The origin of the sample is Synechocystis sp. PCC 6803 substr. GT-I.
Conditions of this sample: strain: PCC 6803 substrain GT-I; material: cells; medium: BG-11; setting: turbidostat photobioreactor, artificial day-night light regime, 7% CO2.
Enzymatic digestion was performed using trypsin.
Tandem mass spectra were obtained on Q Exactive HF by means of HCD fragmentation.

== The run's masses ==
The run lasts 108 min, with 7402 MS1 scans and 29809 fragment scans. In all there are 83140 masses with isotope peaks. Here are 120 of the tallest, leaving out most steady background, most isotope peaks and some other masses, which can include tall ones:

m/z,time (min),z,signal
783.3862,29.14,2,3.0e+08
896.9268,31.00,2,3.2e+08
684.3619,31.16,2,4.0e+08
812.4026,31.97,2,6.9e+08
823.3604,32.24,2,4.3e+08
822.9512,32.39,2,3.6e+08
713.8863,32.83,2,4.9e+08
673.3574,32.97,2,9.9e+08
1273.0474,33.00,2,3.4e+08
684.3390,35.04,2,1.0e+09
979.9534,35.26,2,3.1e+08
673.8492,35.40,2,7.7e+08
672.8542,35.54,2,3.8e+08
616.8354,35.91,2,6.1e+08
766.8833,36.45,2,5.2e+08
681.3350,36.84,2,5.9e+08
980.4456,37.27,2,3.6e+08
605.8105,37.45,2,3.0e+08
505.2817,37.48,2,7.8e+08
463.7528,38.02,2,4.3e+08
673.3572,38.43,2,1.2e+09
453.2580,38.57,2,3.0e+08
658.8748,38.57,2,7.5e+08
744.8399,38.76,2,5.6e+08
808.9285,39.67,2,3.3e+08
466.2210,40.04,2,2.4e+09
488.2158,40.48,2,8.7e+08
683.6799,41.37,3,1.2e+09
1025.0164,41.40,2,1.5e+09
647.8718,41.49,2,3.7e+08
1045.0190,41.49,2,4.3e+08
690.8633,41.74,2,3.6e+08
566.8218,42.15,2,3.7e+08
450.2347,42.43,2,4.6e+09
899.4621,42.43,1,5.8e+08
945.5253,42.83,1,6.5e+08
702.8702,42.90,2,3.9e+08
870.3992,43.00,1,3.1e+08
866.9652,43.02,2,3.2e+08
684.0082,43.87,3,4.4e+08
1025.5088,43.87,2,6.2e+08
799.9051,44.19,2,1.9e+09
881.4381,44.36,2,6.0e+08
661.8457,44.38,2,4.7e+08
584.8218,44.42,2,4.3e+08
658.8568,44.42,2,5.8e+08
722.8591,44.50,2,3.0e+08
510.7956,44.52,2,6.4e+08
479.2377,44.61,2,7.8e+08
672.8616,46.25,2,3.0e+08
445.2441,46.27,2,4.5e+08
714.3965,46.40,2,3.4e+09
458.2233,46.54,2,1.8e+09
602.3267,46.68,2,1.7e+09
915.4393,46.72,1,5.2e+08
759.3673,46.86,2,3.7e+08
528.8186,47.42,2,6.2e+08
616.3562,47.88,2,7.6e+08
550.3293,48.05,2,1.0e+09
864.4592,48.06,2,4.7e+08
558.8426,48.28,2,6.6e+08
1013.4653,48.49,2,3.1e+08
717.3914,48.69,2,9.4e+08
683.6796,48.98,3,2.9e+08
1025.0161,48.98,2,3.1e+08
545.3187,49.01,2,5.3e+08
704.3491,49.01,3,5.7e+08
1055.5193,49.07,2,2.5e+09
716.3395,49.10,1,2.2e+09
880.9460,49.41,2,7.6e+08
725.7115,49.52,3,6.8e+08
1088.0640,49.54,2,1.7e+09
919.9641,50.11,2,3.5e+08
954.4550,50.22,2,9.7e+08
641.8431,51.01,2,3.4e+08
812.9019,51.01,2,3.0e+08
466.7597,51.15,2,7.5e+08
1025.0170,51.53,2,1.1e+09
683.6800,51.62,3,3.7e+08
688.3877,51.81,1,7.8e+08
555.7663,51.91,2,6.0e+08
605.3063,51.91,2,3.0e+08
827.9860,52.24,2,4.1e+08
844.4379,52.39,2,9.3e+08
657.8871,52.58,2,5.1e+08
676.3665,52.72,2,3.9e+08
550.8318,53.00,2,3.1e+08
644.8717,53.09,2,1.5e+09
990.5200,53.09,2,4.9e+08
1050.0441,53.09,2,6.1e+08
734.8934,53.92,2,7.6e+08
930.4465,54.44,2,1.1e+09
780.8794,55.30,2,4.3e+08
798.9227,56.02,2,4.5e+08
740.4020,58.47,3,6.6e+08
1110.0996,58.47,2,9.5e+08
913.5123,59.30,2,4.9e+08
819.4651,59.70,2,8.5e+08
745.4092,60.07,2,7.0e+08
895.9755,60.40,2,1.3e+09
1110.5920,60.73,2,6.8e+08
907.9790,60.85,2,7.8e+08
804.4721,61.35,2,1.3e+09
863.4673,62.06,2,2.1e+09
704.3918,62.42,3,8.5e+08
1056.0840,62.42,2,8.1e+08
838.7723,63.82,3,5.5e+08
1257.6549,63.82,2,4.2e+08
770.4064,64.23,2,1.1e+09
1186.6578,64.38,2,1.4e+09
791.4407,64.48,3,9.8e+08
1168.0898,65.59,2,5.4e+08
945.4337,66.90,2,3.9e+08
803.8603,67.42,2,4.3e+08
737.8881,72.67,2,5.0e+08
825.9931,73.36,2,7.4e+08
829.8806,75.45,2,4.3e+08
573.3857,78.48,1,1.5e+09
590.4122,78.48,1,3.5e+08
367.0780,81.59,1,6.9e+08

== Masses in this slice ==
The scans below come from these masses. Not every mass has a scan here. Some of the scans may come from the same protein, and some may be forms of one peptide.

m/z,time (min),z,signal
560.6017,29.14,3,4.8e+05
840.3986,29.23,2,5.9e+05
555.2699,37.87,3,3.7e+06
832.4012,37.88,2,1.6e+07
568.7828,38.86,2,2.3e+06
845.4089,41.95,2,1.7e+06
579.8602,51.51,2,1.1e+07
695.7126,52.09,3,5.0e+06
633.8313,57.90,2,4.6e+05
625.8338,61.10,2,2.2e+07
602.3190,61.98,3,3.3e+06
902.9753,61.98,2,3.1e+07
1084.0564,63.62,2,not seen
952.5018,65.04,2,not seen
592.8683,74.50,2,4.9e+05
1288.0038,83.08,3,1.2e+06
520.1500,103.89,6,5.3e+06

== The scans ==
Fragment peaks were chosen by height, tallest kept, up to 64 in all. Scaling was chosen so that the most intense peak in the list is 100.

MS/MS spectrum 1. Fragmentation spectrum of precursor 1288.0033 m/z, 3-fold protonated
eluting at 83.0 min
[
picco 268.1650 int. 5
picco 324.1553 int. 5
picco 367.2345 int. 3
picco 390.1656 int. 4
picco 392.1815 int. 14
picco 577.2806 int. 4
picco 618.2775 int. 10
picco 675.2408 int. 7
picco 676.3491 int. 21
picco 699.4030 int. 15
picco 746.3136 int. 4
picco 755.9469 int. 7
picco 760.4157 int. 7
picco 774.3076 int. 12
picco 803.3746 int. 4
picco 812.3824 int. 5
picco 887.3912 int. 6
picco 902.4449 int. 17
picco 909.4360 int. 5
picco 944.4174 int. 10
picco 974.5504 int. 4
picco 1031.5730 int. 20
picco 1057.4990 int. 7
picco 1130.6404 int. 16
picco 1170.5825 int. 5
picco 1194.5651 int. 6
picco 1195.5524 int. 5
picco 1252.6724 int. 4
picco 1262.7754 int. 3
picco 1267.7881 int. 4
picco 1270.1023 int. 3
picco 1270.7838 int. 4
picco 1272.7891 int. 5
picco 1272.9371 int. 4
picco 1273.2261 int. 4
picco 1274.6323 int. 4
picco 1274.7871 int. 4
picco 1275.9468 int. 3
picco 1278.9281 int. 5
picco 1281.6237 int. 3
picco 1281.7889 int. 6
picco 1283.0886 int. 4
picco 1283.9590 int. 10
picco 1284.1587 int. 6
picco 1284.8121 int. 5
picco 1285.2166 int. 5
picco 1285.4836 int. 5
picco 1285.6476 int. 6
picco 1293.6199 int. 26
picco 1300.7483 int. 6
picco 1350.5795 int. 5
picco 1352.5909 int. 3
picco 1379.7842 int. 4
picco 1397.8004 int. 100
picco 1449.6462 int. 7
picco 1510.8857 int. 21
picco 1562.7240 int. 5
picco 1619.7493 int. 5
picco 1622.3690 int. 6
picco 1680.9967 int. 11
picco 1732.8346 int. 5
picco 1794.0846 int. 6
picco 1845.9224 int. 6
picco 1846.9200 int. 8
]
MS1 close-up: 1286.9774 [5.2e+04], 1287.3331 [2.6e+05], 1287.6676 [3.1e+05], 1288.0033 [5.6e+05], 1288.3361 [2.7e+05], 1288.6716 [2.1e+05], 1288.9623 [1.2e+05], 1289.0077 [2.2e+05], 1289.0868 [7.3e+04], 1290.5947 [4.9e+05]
Matched peaks:
268.1650	int LPG
324.1553	int PEP
367.2345	int PGIV
390.1656	int YPE
392.1815	b3
577.2806	int PPPPGM
618.2775	b5
699.4030	y14++
755.9469	y15++
760.4157	y7
812.3824	b7
909.4360	b8
974.5504	y9
1031.5730	y10
1130.6404	y11
1293.6199	b12
1300.7483	y13
1379.7842	y14-H2O
1397.8004	y14
1510.8857	y15
1680.9967	y17
1794.0846	y18
Assignment: DLYPEPPPPGMVPSC(cam)SEGGVLGILPGIVGTIQATEALK via the M+2 peak - 90%
Protein: Probable adenylyltransferase/sulfurtransferase MoeZ (moeB, P74344)

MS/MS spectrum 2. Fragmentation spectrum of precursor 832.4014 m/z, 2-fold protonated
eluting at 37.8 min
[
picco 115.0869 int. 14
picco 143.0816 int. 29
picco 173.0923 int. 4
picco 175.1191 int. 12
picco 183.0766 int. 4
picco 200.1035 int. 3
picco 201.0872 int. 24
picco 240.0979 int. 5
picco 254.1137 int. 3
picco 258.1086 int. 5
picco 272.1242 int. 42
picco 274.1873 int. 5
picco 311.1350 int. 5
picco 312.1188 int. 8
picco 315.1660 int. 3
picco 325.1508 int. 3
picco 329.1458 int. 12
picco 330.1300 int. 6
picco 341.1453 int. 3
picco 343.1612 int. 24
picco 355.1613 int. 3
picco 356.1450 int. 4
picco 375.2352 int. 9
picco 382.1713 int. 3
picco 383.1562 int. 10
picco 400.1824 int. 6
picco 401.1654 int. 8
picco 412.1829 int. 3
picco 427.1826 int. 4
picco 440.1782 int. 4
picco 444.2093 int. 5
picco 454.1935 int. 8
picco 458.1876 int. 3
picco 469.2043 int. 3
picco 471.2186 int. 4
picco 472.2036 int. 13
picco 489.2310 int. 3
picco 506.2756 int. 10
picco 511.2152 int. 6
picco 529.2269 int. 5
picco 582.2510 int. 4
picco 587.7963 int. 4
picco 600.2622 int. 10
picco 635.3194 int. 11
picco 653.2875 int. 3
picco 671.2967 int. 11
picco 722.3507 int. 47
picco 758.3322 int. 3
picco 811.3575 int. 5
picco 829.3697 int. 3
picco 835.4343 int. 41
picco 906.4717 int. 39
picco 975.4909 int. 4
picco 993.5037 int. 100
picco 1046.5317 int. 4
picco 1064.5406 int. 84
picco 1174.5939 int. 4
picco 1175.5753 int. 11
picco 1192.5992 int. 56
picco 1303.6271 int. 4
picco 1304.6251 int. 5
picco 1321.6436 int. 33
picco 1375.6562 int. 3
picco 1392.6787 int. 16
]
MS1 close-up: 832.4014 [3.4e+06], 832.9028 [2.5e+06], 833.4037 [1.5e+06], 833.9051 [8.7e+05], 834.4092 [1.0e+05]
Matched peaks:
115.0869	a2
143.0816	b2
173.0923	int AE-CO
175.1191	y1
183.0766	int AE-H2O
200.1035	int QA
201.0872	int AE
240.0979	int EQ-H2O
254.1137	b3-H2O
258.1086	int EQ
272.1242	b3
274.1873	y2
311.1350	int AEQ-H2O
312.1188	int EAE-H2O
315.1660	a4
325.1508	b4-H2O
329.1458	int AEQ
330.1300	int EAE
343.1612	b4
375.2352	y3
400.1824	int AEQA
401.1654	int AEAE
444.2093	a5
454.1935	b5-H2O
458.1876	int EAEQ
472.2036	b5
506.2756	y4
582.2510	b6-H2O
587.7963	y11-H2O++
600.2622	b6
635.3194	y5
653.2875	b7-H2O
671.2967	b7
722.3507	y6
758.3322	b8
811.3575	b9-H2O
829.3697	b9
835.4343	y7
906.4717	y8
975.4909	y9-H2O
993.5037	y9
1046.5317	y10-H2O
1064.5406	y10
1174.5939	y11-H2O
1175.5753	y11-NH3
1192.5992	y11
1303.6271	y12-H2O
1304.6251	y12-NH3
1321.6436	y12
1375.6562	y13-NH3
1392.6787	y13
Assignment: AAEAEQASALSEMTVR - 99%
Protein: Probable adenylyltransferase/sulfurtransferase MoeZ (moeB, P74344)

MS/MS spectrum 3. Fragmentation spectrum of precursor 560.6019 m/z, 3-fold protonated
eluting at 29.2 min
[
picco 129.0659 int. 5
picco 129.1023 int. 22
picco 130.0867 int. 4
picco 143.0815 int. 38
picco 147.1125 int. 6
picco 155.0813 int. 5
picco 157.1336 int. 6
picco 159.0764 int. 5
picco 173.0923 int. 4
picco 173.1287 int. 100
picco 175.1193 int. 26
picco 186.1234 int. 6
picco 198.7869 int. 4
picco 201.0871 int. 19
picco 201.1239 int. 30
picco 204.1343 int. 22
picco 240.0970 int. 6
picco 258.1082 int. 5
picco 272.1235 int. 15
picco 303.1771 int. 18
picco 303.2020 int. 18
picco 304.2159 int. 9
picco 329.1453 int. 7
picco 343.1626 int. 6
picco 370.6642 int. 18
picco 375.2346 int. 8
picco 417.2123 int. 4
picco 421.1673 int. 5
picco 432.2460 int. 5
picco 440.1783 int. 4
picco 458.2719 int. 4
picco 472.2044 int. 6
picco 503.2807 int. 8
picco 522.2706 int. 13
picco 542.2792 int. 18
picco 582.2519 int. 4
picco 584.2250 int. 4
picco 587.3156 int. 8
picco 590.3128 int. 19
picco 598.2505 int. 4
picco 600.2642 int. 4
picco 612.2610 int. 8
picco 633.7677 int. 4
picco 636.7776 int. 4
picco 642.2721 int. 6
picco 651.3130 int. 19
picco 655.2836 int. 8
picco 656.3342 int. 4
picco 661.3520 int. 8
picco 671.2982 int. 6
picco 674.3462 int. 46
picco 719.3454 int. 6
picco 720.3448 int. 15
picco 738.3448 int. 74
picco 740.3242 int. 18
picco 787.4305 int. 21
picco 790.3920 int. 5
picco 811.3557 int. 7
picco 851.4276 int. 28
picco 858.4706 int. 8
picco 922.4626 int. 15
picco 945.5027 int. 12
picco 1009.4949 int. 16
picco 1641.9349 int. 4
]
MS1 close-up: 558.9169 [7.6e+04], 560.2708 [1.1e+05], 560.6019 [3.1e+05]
Compared with scan 2, the neutral mass is about 16.00 Da heavier. Recurring here: scan 2's b2, b3, b4, b5, b6, b7, y1 and y3. Shifted by that mass: scan 2's y4 to 522.2706, y5 to 651.3130, y6 to 738.3448, y7 to 851.4276, y8 to 922.4626.
Matched peaks:
143.0815	b2
175.1193	y1
272.1235	b3
329.1453	int AEQ
343.1626	b4
375.2346	y3
417.2123	y7-H2O++
458.2719	y4-CH4SO
472.2044	b5
522.2706	y4
582.2519	b6-H2O
587.3156	y5-CH4SO
600.2642	b6
651.3130	y5
671.2982	b7
674.3462	y6-CH4SO
738.3448	y6
740.3242	b8-H2O
787.4305	y7-CH4SO
811.3557	b9-H2O
851.4276	y7
858.4706	y8-CH4SO
922.4626	y8
945.5027	y9-CH4SO
1009.4949	y9
Assignment: AAEAEQASALSEM(ox)TVR - 99%
Protein: Probable adenylyltransferase/sulfurtransferase MoeZ (moeB, P74344)

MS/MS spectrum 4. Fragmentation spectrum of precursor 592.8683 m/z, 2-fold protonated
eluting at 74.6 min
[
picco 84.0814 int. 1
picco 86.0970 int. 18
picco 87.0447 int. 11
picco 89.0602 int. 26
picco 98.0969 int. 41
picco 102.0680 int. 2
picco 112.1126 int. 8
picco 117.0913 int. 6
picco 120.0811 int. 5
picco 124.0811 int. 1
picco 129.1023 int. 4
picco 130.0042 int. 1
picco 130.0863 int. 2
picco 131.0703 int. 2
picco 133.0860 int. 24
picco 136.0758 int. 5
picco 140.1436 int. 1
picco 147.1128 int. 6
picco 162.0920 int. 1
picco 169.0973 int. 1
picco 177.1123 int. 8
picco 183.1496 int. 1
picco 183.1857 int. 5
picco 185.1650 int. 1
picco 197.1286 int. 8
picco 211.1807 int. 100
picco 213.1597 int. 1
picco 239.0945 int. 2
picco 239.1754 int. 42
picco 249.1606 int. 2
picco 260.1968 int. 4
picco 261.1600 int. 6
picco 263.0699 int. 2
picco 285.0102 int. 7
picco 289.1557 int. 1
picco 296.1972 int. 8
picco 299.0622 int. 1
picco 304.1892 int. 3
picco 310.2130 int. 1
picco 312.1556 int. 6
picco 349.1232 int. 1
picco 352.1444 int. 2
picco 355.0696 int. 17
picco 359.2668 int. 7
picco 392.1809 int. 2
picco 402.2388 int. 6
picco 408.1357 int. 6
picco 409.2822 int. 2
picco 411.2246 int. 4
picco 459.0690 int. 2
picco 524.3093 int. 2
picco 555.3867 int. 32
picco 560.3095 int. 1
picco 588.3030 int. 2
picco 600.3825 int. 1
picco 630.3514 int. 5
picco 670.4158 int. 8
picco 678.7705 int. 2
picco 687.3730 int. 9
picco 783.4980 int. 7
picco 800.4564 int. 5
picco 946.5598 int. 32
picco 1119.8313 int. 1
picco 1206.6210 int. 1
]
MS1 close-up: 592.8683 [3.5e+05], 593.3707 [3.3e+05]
Matched peaks:
84.0814	imm K-NH3
86.0970	imm L/I
112.1126	a1
129.1023	y1-H2O
130.0863	y1-NH3
136.0758	imm Y
147.1128	y1
185.1650	int VL-CO
197.1286	int PV
211.1807	a2
213.1597	int VL
239.1754	b2
260.1968	y2
296.1972	int PVV
312.1556	int DPV
359.2668	y3
392.1809	int YID
402.2388	b3
409.2822	int PVVL
411.2246	int DPVV
555.3867	y5
630.3514	b5
670.4158	y6
783.4980	y7
946.5598	y8
Assignment: (+26)-LVYIDPVVLK - 85%
Protein: 3-dehydroquinate synthase (aroB, P73997)

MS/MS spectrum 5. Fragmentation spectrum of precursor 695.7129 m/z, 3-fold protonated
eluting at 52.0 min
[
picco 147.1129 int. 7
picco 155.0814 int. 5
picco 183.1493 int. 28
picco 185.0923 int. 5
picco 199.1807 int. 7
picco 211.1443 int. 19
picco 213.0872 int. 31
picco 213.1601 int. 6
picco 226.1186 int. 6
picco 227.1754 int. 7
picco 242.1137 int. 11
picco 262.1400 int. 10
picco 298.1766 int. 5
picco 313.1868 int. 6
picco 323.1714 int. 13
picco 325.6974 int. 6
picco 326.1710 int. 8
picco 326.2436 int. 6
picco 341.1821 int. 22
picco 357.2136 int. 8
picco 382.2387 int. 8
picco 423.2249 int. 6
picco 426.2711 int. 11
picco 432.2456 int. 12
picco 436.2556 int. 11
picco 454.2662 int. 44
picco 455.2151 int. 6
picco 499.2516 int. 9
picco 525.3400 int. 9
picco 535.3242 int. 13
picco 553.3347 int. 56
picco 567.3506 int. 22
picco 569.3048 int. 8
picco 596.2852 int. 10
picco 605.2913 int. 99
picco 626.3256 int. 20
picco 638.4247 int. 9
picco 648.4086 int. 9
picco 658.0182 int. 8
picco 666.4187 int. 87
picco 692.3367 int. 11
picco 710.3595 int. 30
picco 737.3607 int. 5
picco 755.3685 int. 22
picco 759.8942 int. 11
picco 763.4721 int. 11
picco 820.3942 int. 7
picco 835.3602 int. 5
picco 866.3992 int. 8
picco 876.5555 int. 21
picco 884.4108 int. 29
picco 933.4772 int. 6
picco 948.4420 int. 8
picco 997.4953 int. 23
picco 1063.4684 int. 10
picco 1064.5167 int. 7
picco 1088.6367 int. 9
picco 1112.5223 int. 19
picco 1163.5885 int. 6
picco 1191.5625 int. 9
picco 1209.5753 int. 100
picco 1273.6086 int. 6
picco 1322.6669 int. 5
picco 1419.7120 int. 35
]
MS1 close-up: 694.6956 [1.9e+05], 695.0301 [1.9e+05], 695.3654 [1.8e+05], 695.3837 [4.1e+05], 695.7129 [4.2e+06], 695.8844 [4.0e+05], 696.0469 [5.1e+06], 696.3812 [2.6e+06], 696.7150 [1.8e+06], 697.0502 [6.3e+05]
Matched peaks:
147.1129	y1
155.0814	int PG
183.1493	a2
185.0923	int PD-CO
211.1443	b2
213.0872	int PD
213.1601	int VL
242.1137	int PGS
262.1400	y2
326.1710	int LPD
341.1821	int PGSV
357.2136	y3-H2O
423.2249	int PLPD
426.2711	a5
432.2456	y4
436.2556	b5-H2O
454.2662	b5
455.2151	int PDIE
499.2516	y9++
553.3347	int PGSVLV
567.3506	b6
569.3048	y5
596.2852	y11-H2O++
605.2913	y11++
626.3256	y6
638.4247	a7
648.4086	b7-H2O
658.0182	y19+++
666.4187	b7
710.3595	y13++
737.3607	y7-H2O
755.3685	y7
759.8942	y14++
763.4721	b8
866.3992	y8-H2O
876.5555	b9
884.4108	y8
997.4953	y9
1088.6367	b11
1112.5223	y10
1191.5625	y11-H2O
1209.5753	y11
1322.6669	y12
1419.7120	y13
Assignment: IPGSVLVPLPDIEEGHGIDK - 98%
Protein: Probable adenylyltransferase/sulfurtransferase MoeZ (moeB, P74344)
Likely co-fragmented peptide: LIVMIQPSFGER, 2+, precursor 695.38. Ions: b2 227.1754, b3 326.2436, y6 692.3367, y7 820.3942, y8 933.4772, y9 1064.5167, y10 1163.5885

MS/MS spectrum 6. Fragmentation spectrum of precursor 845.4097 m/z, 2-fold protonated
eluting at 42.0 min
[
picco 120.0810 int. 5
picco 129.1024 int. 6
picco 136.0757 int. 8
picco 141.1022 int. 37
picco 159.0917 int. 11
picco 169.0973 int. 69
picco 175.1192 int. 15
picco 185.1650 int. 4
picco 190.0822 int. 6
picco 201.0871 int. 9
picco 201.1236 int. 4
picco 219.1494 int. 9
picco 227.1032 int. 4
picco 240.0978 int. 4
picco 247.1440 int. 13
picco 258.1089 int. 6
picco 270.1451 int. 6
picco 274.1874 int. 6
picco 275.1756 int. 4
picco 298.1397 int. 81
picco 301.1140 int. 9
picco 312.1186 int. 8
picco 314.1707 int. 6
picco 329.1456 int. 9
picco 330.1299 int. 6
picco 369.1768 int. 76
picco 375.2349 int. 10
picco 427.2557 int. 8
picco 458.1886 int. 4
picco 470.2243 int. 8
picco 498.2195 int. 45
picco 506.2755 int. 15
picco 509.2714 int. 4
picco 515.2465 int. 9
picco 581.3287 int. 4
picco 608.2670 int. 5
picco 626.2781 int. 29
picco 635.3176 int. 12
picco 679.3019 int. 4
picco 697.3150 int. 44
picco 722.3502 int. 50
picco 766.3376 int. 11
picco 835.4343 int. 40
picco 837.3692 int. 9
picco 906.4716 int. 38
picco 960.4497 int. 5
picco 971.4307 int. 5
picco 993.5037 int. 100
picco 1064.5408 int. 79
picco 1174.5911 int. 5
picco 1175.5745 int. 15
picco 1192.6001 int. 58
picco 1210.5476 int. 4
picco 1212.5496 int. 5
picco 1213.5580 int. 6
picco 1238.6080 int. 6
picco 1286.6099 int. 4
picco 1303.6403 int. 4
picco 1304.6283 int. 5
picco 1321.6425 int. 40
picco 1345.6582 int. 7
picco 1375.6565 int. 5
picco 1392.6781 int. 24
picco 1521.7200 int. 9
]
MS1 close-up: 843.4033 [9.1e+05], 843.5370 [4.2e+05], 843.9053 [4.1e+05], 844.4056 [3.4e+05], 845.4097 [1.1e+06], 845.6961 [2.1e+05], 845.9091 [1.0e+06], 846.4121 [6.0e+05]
Relative to scan 2, the neutral mass is about 26.02 Da heavier. Recurring here: scan 2's y6, y7, y8, y9, y10, y11, y12 and y13. Shifted by that mass: scan 2's b2 to 169.0973, b3 to 298.1397, b4 to 369.1768, b5 to 498.2195, b6 to 626.2781.
Matched peaks:
141.1022	a2
169.0973	b2
175.1192	y1
201.0871	int AE
201.1236	int LS
240.0978	int EQ-H2O
258.1089	int EQ
270.1451	a3
274.1874	y2
298.1397	b3
312.1186	int EAE-H2O
329.1456	int AEQ
330.1299	int EAE
369.1768	b4
375.2349	y3
458.1886	int EAEQ
470.2243	a5
498.2195	b5
506.2755	y4
608.2670	b6-H2O
626.2781	b6
635.3176	y5
679.3019	b7-H2O
697.3150	b7
722.3502	y6
766.3376	b8-H2O
835.4343	y7
837.3692	b9-H2O
906.4716	y8
993.5037	y9
1064.5408	y10
1174.5911	y11-H2O
1175.5745	y11-NH3
1192.6001	y11
1303.6403	y12-H2O
1321.6425	y12
1375.6565	y13-NH3
1392.6781	y13
1521.7200	y14
Assignment: (+26)-AAEAEQASALSEMTVR - 90%
Protein: Probable adenylyltransferase/sulfurtransferase MoeZ (moeB, P74344)

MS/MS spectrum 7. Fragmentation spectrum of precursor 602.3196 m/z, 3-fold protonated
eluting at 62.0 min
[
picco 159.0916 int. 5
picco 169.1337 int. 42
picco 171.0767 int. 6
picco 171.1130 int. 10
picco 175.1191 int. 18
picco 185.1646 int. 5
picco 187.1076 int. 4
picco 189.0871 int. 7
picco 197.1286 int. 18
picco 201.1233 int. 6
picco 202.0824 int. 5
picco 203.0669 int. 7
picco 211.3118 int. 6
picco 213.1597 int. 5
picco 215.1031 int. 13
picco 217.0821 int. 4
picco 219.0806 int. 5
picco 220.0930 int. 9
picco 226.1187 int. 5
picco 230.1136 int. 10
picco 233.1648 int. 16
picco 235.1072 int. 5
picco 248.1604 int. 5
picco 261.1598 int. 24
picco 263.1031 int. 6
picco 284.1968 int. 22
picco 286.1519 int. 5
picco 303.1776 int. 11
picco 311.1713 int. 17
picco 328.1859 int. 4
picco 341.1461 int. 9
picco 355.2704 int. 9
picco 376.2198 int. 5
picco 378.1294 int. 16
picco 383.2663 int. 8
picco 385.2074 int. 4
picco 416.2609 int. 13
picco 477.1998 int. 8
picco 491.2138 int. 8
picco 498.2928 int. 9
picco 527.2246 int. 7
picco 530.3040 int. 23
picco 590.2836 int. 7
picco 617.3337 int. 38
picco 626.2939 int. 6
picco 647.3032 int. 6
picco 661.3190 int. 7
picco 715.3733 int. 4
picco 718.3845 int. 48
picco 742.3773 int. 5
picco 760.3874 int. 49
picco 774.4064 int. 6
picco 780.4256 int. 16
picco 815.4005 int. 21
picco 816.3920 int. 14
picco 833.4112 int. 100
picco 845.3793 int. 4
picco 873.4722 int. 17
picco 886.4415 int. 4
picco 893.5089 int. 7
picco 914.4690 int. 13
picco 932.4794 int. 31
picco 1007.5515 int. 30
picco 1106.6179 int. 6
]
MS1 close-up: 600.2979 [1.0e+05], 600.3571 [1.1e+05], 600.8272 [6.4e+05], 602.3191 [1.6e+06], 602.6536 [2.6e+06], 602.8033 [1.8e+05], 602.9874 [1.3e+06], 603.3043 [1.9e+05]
Matched peaks:
171.0767	int TS-H2O
171.1130	b2
175.1191	y1
185.1646	int LV-CO
187.1076	int VD-CO
189.0871	int TS
202.0824	int SN
213.1597	int LV
215.1031	int VD
217.0821	int DT
235.1072	int DF-CO
263.1031	int DF
284.1968	b3
286.1519	y2-NH3
303.1776	y2
328.1859	int LVD
355.2704	a4
378.1294	int DFD
383.2663	b4
385.2074	int GLVD
416.2609	y3
477.1998	int VDFD
491.2138	int DFDI
498.2928	b5
530.3040	y4
617.3337	y5
718.3845	y6
742.3773	b7-H2O
760.3874	b7
815.4005	y7-H2O
816.3920	y7-NH3
833.4112	y7
873.4722	b8
914.4690	y8-H2O
932.4794	y8
Assignment: IGLVDFDIVDTSNLQR - 99%
Protein: Probable adenylyltransferase/sulfurtransferase MoeZ (moeB, P74344)

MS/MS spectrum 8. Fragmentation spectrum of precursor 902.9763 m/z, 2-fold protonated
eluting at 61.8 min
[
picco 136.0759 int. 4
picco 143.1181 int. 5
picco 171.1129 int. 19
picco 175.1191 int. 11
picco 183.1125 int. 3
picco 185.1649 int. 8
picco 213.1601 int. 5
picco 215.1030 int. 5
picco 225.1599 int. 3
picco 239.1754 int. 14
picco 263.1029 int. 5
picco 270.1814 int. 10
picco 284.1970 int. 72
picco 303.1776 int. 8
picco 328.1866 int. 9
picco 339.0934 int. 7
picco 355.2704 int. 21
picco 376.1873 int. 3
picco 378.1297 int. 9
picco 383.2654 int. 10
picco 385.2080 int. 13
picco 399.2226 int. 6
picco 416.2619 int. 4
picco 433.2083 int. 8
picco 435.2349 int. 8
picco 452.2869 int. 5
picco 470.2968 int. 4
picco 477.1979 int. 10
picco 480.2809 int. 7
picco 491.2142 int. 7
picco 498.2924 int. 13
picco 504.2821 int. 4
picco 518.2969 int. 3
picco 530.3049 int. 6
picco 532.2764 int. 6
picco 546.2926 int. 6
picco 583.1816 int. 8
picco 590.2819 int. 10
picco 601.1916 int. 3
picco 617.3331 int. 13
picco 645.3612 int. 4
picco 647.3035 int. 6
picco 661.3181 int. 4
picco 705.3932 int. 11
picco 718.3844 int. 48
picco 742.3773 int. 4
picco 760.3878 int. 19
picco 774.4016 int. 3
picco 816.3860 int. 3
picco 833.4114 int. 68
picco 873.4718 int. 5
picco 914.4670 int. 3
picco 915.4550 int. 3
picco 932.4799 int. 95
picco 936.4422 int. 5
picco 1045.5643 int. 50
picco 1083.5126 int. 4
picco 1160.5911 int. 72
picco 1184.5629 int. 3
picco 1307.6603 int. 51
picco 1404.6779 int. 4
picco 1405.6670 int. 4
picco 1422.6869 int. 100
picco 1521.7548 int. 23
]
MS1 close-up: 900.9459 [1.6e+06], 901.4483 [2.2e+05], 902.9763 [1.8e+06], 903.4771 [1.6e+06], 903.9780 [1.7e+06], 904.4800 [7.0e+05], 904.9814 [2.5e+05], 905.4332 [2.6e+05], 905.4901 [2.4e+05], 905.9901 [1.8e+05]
The same neutral mass as scan 7, in a different charge state and at about the same time. Recurring here: scan 7's y1, y2, y3, y4, y5, y6, y7 and y8.
Matched peaks:
143.1181	a2
171.1129	b2
175.1191	y1
185.1649	int LV-CO
213.1601	int LV
215.1030	int VD
263.1029	int DF
270.1814	int GLV
284.1970	b3
303.1776	y2
328.1866	int LVD
355.2704	a4
376.1873	int FDI
378.1297	int DFD
383.2654	b4
385.2080	int GLVD
416.2619	y3
470.2968	a5
477.1979	int VDFD
480.2809	b5-H2O
491.2142	int DFDI
498.2924	b5
530.3049	y4
617.3331	y5
645.3612	b6
718.3844	y6
742.3773	b7-H2O
760.3878	b7
816.3860	y7-NH3
833.4114	y7
873.4718	b8
914.4670	y8-H2O
915.4550	y8-NH3
932.4799	y8
1045.5643	y9
1160.5911	y10
1307.6603	y11
1404.6779	y12-H2O
1405.6670	y12-NH3
1422.6869	y12
1521.7548	y13
Assignment: IGLVDFDIVDTSNLQR - 99%
Protein: Probable adenylyltransferase/sulfurtransferase MoeZ (moeB, P74344)

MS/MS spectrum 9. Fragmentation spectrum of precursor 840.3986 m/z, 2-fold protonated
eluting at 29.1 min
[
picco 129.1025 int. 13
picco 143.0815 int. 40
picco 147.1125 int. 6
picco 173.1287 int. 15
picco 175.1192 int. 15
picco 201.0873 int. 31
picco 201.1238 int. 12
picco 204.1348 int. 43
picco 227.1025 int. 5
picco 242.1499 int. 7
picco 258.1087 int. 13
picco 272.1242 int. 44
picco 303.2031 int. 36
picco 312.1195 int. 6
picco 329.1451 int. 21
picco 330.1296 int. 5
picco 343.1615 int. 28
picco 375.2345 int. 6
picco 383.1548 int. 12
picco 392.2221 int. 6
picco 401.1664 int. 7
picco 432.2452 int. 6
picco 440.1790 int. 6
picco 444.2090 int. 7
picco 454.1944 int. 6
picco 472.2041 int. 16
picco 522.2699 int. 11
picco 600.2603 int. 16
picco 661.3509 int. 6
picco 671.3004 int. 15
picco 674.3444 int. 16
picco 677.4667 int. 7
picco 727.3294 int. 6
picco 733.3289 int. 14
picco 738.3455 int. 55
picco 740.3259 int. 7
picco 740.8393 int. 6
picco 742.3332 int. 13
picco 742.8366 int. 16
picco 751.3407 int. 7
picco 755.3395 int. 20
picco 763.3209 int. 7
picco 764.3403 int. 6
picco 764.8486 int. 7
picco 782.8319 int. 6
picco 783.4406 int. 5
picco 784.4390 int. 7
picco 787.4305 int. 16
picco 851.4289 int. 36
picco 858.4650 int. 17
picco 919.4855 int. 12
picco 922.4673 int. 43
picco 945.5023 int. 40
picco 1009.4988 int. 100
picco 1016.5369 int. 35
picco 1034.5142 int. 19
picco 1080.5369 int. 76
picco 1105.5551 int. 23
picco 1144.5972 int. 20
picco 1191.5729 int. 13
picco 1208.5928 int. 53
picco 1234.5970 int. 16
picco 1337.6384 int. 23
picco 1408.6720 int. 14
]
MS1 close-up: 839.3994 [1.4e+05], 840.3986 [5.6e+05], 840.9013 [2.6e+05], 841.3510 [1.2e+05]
Same neutral mass as scan 3, at another charge and at about the same time. Shared peaks include that scan's b7, y1, y3, y4, y6, y7, y8 and y9.
Matched peaks:
143.0815	b2
173.1287	int LS-CO
175.1192	y1
201.0873	int AE
201.1238	int LS
258.1087	int EQ
272.1242	b3
312.1195	int EAE-H2O
329.1451	int AEQ
330.1296	int EAE
343.1615	b4
375.2345	y3
401.1664	int AEAE
444.2090	a5
454.1944	b5-H2O
472.2041	b5
522.2699	y4
600.2603	b6
671.3004	b7
674.3444	y6-CH4SO
738.3455	y6
740.3259	b8-H2O
787.4305	y7-CH4SO
851.4289	y7
858.4650	y8-CH4SO
922.4673	y8
945.5023	y9-CH4SO
1009.4988	y9
1016.5369	y10-CH4SO
1080.5369	y10
1144.5972	y11-CH4SO
1191.5729	y11-NH3
1208.5928	y11
1337.6384	y12
1408.6720	y13
Assignment: AAEAEQASALSEM(ox)TVR - 99%
Protein: Probable adenylyltransferase/sulfurtransferase MoeZ (moeB, P74344)

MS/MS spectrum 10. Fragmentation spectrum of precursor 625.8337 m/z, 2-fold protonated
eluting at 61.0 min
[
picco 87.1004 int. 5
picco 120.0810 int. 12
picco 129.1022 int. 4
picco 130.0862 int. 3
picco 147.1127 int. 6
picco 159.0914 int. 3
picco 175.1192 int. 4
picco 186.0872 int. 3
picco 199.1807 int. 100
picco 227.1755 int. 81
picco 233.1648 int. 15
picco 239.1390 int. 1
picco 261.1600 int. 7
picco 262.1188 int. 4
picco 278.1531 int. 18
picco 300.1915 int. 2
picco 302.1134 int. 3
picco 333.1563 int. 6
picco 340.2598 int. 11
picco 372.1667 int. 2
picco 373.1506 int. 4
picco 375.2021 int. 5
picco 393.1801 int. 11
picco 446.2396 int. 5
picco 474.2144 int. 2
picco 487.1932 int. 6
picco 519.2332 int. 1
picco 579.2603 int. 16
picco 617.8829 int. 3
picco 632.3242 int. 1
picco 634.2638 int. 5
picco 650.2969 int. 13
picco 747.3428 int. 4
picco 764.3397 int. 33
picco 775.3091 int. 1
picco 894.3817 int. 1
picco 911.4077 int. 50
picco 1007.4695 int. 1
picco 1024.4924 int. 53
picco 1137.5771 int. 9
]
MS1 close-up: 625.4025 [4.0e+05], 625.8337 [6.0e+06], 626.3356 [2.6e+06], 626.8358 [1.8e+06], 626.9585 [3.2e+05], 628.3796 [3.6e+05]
Matched peaks:
120.0810	imm F
129.1022	y1-H2O
130.0862	y1-NH3
147.1127	y1
159.0914	imm W
186.0872	int NA
199.1807	a2
227.1755	b2
233.1648	int LF-CO
261.1600	int LF
262.1188	int FN
278.1531	y2
302.1134	int WD
333.1563	int FNA
340.2598	b3
372.1667	int NAW
373.1506	int AWD
375.2021	int LFN
393.1801	y3
446.2396	int LFNA
487.1932	int NAWD
519.2332	int FNAW
579.2603	y4
650.2969	y5
764.3397	y6
894.3817	y7-NH3
911.4077	y7
1007.4695	y8-NH3
1024.4924	y8
1137.5771	y9
Assignment: LLLFNAWDMK - 99%
Protein: Probable adenylyltransferase/sulfurtransferase MoeZ (moeB, P74344)

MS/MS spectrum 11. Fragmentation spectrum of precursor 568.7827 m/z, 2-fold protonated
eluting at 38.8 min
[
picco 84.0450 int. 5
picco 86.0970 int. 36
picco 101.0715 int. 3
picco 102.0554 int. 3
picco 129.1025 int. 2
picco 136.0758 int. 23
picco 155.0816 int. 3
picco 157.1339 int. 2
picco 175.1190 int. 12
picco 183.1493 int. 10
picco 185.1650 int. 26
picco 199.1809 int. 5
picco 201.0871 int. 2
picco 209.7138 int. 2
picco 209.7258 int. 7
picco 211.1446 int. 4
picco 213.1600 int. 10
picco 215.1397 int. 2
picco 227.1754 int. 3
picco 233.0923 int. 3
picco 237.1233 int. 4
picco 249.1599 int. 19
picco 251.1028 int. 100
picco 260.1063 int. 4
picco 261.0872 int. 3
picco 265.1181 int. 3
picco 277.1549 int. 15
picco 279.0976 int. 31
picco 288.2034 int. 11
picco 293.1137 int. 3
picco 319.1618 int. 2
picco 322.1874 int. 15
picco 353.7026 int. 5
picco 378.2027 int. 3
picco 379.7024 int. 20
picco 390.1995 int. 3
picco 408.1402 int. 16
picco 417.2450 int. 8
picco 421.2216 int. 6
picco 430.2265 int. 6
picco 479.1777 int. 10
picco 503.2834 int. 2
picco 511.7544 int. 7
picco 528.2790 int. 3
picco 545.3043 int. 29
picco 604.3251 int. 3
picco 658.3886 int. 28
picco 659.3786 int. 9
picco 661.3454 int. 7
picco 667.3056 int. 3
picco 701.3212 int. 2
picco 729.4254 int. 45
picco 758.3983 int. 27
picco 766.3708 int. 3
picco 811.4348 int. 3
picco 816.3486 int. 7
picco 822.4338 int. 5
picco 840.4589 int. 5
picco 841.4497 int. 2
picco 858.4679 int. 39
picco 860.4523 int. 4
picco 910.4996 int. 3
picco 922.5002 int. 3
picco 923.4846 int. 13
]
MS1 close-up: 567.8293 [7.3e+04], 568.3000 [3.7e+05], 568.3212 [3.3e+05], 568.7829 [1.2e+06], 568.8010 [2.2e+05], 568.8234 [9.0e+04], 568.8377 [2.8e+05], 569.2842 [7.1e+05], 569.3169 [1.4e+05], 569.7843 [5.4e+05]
Matched peaks:
84.0450	imm E-H2O
86.0970	imm L/I
101.0715	imm Q
102.0554	imm E
136.0758	imm Y
175.1190	y1
201.0871	int EA
251.1028	a2
261.0872	b2-H2O
265.1181	int YE-CO
279.0976	b2
288.2034	y2
293.1137	int YE
408.1402	b3
417.2450	y3
421.2216	y7-NH3++
479.1777	b4
528.2790	y4-NH3
545.3043	y4
658.3886	y5
729.4254	y6
840.4589	y7-H2O
841.4497	y7-NH3
858.4679	y7
Assignment: DYEAIQELR - 99%
Protein: Sll1355 protein (sll1355, P73513)

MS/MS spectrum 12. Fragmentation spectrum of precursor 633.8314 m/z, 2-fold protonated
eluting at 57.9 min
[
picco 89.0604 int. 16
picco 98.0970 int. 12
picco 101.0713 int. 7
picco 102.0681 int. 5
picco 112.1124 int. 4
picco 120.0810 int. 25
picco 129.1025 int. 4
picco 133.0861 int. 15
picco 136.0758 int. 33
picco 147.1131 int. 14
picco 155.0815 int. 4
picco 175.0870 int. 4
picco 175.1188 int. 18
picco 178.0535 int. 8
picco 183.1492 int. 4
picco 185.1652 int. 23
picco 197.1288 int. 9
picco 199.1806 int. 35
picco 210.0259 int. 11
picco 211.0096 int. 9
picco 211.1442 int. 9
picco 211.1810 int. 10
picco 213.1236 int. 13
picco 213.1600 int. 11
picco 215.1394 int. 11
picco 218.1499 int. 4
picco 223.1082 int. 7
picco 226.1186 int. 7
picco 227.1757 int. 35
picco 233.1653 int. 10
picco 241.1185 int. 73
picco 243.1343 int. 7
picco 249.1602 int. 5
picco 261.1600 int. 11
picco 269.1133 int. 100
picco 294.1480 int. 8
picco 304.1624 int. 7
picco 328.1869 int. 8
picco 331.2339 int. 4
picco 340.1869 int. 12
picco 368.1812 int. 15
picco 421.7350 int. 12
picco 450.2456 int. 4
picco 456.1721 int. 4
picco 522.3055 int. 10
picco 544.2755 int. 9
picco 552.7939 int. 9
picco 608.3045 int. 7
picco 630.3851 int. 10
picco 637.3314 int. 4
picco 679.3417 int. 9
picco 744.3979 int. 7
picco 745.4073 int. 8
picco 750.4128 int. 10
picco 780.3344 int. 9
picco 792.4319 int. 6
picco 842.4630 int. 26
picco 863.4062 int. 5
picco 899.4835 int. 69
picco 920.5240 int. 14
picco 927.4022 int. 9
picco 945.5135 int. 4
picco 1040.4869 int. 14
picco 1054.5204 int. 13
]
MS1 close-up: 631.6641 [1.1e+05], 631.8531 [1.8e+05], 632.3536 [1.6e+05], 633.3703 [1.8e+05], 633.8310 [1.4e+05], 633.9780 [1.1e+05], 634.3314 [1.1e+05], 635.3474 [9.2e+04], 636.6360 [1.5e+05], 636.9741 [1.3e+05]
Against scan 10, the neutral mass is about 16.00 Da heavier. Shared peaks include that scan's b2 and y1. Shifted by that mass: that scan's y2 to 294.1480, y6 to 780.3344, y7 to 927.4022, y8 to 1040.4869.
Matched peaks:
120.0810	imm F
129.1025	y1-H2O
147.1131	y1
199.1806	a2
227.1757	b2
294.1480	y2
780.3344	y6
863.4062	y7-CH4SO
927.4022	y7
1040.4869	y8
Assignment: LLLFNAWDM(ox)K - 99%
Protein: Probable adenylyltransferase/sulfurtransferase MoeZ (moeB, P74344)

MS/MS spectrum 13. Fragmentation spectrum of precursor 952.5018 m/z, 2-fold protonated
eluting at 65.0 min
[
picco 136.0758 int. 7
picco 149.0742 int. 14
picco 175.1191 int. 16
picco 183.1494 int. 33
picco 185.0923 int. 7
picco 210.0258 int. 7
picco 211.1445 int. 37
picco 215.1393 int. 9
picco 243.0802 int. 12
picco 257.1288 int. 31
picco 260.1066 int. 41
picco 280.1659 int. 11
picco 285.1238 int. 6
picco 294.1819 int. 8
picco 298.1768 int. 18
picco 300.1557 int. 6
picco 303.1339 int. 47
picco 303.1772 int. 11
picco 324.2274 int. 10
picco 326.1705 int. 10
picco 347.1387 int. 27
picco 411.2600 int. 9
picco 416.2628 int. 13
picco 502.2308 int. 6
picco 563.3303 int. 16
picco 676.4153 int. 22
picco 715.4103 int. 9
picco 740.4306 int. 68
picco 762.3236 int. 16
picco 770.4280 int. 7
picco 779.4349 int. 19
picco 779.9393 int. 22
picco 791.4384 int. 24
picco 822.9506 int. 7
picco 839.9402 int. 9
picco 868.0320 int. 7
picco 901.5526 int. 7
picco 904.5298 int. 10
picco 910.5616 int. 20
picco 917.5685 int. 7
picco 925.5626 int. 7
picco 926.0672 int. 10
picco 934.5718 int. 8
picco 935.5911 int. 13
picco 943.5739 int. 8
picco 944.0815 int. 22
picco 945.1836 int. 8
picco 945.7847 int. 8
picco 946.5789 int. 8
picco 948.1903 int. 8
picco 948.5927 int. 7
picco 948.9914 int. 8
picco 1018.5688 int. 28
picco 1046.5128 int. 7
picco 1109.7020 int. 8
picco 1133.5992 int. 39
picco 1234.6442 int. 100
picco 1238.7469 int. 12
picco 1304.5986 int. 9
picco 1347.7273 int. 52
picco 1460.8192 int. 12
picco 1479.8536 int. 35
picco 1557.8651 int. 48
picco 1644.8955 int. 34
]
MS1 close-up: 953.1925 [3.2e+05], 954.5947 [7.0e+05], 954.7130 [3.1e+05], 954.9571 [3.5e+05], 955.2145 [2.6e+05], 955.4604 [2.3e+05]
Matched peaks:
175.1191	y1
183.1494	int PL-CO
185.0923	int SP
211.1445	int PL
215.1393	int LT
243.0802	b2-NH3
260.1066	b2
280.1659	int SPL-H2O
298.1768	int SPL
303.1772	y2
324.2274	int PLL
347.1387	b3
411.2600	int SPLL
416.2628	y3
563.3303	y4
676.4153	y5
770.4280	y13-H2O++
779.4349	y13++
779.9393	y13++ isotope
791.4384	y6
822.9506	y14++
904.5298	y7
1018.5688	y8
1133.5992	y9
1234.6442	y10
1347.7273	y11
1460.8192	y12
1557.8651	y13
1644.8955	y14
Assignment: MQSPLLTDNLDLFLQR - 99%
Protein: Sll1355 protein (sll1355, P73513)

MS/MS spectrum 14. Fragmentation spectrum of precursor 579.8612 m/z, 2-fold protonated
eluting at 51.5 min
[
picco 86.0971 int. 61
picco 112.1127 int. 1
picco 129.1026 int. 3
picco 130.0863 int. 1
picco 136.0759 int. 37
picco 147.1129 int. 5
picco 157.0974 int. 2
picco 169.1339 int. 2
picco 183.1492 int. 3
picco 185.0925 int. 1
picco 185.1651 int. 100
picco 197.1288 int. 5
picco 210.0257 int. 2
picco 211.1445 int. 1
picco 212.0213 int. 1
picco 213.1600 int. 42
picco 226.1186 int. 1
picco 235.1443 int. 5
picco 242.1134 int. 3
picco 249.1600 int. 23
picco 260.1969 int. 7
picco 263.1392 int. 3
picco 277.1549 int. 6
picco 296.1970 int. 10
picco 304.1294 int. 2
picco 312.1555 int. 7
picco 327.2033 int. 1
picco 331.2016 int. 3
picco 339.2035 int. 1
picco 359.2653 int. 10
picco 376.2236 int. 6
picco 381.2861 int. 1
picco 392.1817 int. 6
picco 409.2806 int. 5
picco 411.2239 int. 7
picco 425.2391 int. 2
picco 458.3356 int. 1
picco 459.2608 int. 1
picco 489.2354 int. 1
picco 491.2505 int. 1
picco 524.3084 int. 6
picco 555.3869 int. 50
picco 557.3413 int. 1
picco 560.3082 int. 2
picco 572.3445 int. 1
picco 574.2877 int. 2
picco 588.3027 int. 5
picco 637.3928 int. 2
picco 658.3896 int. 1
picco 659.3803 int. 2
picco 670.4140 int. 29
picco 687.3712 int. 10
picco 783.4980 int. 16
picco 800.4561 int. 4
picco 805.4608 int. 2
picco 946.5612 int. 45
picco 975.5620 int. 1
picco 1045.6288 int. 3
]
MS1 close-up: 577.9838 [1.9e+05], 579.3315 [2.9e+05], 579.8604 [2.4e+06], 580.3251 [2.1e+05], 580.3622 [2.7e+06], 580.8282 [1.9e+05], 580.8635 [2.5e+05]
Relative to scan 4, this peptide measures about 26.01 Da lighter. The peaks in common include scan 4's y1, y2, y3, y5, y6, y7 and y8. Shifted by that mass: that scan's b2 to 213.1600, b3 to 376.2236.
Matched peaks:
86.0971	imm L/I
129.1026	y1-H2O
130.0863	y1-NH3
136.0759	imm Y
147.1129	y1
169.1339	int PV-CO
185.1651	a2
197.1288	int PV
213.1600	b2
235.1443	int VY-CO
249.1600	int YI-CO
260.1969	y2
263.1392	int VY
277.1549	int YI
296.1970	int PVV
312.1555	int DPV
359.2653	y3
376.2236	b3
392.1817	int YID
409.2806	int PVVL
411.2239	int DPVV
425.2391	int IDPV
458.3356	y4
489.2354	int YIDP
491.2505	int VYID
555.3869	y5
670.4140	y6
783.4980	y7
800.4561	b7
946.5612	y8
1045.6288	y9
Assignment: LVYIDPVVLK - 99%
Protein: 3-dehydroquinate synthase (aroB, P73997)

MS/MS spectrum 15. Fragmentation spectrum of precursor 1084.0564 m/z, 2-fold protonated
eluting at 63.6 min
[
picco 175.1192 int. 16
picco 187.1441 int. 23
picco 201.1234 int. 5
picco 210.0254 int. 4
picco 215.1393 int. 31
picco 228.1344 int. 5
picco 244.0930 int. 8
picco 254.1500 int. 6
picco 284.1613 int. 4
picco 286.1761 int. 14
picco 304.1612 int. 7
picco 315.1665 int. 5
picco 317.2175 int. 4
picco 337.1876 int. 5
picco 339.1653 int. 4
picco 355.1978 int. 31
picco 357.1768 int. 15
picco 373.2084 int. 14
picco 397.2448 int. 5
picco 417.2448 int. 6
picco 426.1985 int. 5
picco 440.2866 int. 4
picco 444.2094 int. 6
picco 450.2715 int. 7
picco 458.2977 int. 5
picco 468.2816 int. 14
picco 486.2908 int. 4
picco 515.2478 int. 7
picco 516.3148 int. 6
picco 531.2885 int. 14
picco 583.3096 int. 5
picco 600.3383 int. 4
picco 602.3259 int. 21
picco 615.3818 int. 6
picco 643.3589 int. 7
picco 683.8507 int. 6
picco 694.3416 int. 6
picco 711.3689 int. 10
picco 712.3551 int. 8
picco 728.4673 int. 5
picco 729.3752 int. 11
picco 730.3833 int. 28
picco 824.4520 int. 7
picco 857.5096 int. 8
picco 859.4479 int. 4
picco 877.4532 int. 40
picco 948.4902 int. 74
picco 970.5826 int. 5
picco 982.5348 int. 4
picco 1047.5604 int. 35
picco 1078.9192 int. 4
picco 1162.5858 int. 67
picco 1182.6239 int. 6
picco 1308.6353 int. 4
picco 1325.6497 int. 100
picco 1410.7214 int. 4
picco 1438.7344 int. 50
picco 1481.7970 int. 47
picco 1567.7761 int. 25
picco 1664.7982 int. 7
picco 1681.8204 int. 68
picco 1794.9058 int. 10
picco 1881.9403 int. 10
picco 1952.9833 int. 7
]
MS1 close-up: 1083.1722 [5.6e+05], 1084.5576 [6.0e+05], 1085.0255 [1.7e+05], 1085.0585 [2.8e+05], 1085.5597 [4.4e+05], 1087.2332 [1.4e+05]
Matched peaks:
175.1192	y1
187.1441	a2
201.1234	int SI
215.1393	b2
228.1344	int IN
244.0930	int NE
286.1761	b3
304.1612	y2
315.1665	int SIN
339.1653	int INE-H2O
355.1978	b4-H2O
357.1768	int INE
373.2084	b4
417.2448	y3
444.2094	int SINE
458.2977	a5
468.2816	b5-H2O
486.2908	b5
531.2885	y4
583.3096	b6-NH3
600.3383	b6
602.3259	y5
711.3689	b7-H2O
712.3551	b7-NH3
729.3752	b7
730.3833	y6
824.4520	b8-H2O
859.4479	y7-H2O
877.4532	y7
948.4902	y8
1047.5604	y9
1162.5858	y10
1325.6497	y11
1438.7344	y12
1567.7761	y13
1664.7982	y14-NH3
1681.8204	y14
1794.9058	y15
1881.9403	y16
1952.9833	y17
Assignment: TLASINELYDVAFQANLER - 99%
Protein: 3-dehydroquinate synthase (aroB, P73997)

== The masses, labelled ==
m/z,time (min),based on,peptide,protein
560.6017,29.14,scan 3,AAEAEQASALSEM(ox)TVR,moeB
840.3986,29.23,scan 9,AAEAEQASALSEM(ox)TVR,moeB
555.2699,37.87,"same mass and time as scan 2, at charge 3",AAEAEQASALSEMTVR,moeB
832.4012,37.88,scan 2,AAEAEQASALSEMTVR,moeB
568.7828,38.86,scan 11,DYEAIQELR,Sll1355 protein (P73513)
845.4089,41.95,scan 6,(+26)-AAEAEQASALSEMTVR,moeB
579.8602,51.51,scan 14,LVYIDPVVLK,aroB
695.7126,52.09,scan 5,IPGSVLVPLPDIEEGHGIDK,moeB
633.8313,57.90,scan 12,LLLFNAWDM(ox)K,moeB
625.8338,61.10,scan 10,LLLFNAWDMK,moeB
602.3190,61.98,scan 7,IGLVDFDIVDTSNLQR,moeB
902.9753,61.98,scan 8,IGLVDFDIVDTSNLQR,moeB
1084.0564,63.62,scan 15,TLASINELYDVAFQANLER,aroB
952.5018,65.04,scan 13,MQSPLLTDNLDLFLQR,Sll1355 protein (P73513)
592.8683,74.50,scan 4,(+26)-LVYIDPVVLK,aroB
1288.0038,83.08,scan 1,DLYPEPPPPGMVPSC(cam)SEGGVLGILPGIVGTIQATEALK via the M+2 peak,moeB
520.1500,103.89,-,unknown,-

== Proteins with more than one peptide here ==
- Scans 1, 2, 3, 5, 6, 7, 8, 9, 10 and 12: 5 peptides of Probable adenylyltransferase/sulfurtransferase MoeZ (moeB, P74344). These scans cover residues 65-80, 181-218, 231-240, 272-287 and 316-335 of its 392 residues.
- Scans 4, 14 and 15: 2 peptides of 3-dehydroquinate synthase (aroB, P73997). These scans cover residues 79-97 and 164-173 of its 361 residues.
- Scans 11 and 13: 2 peptides of Sll1355 protein (sll1355, P73513). These scans cover residues 4-19 and 62-70 of its 181 residues.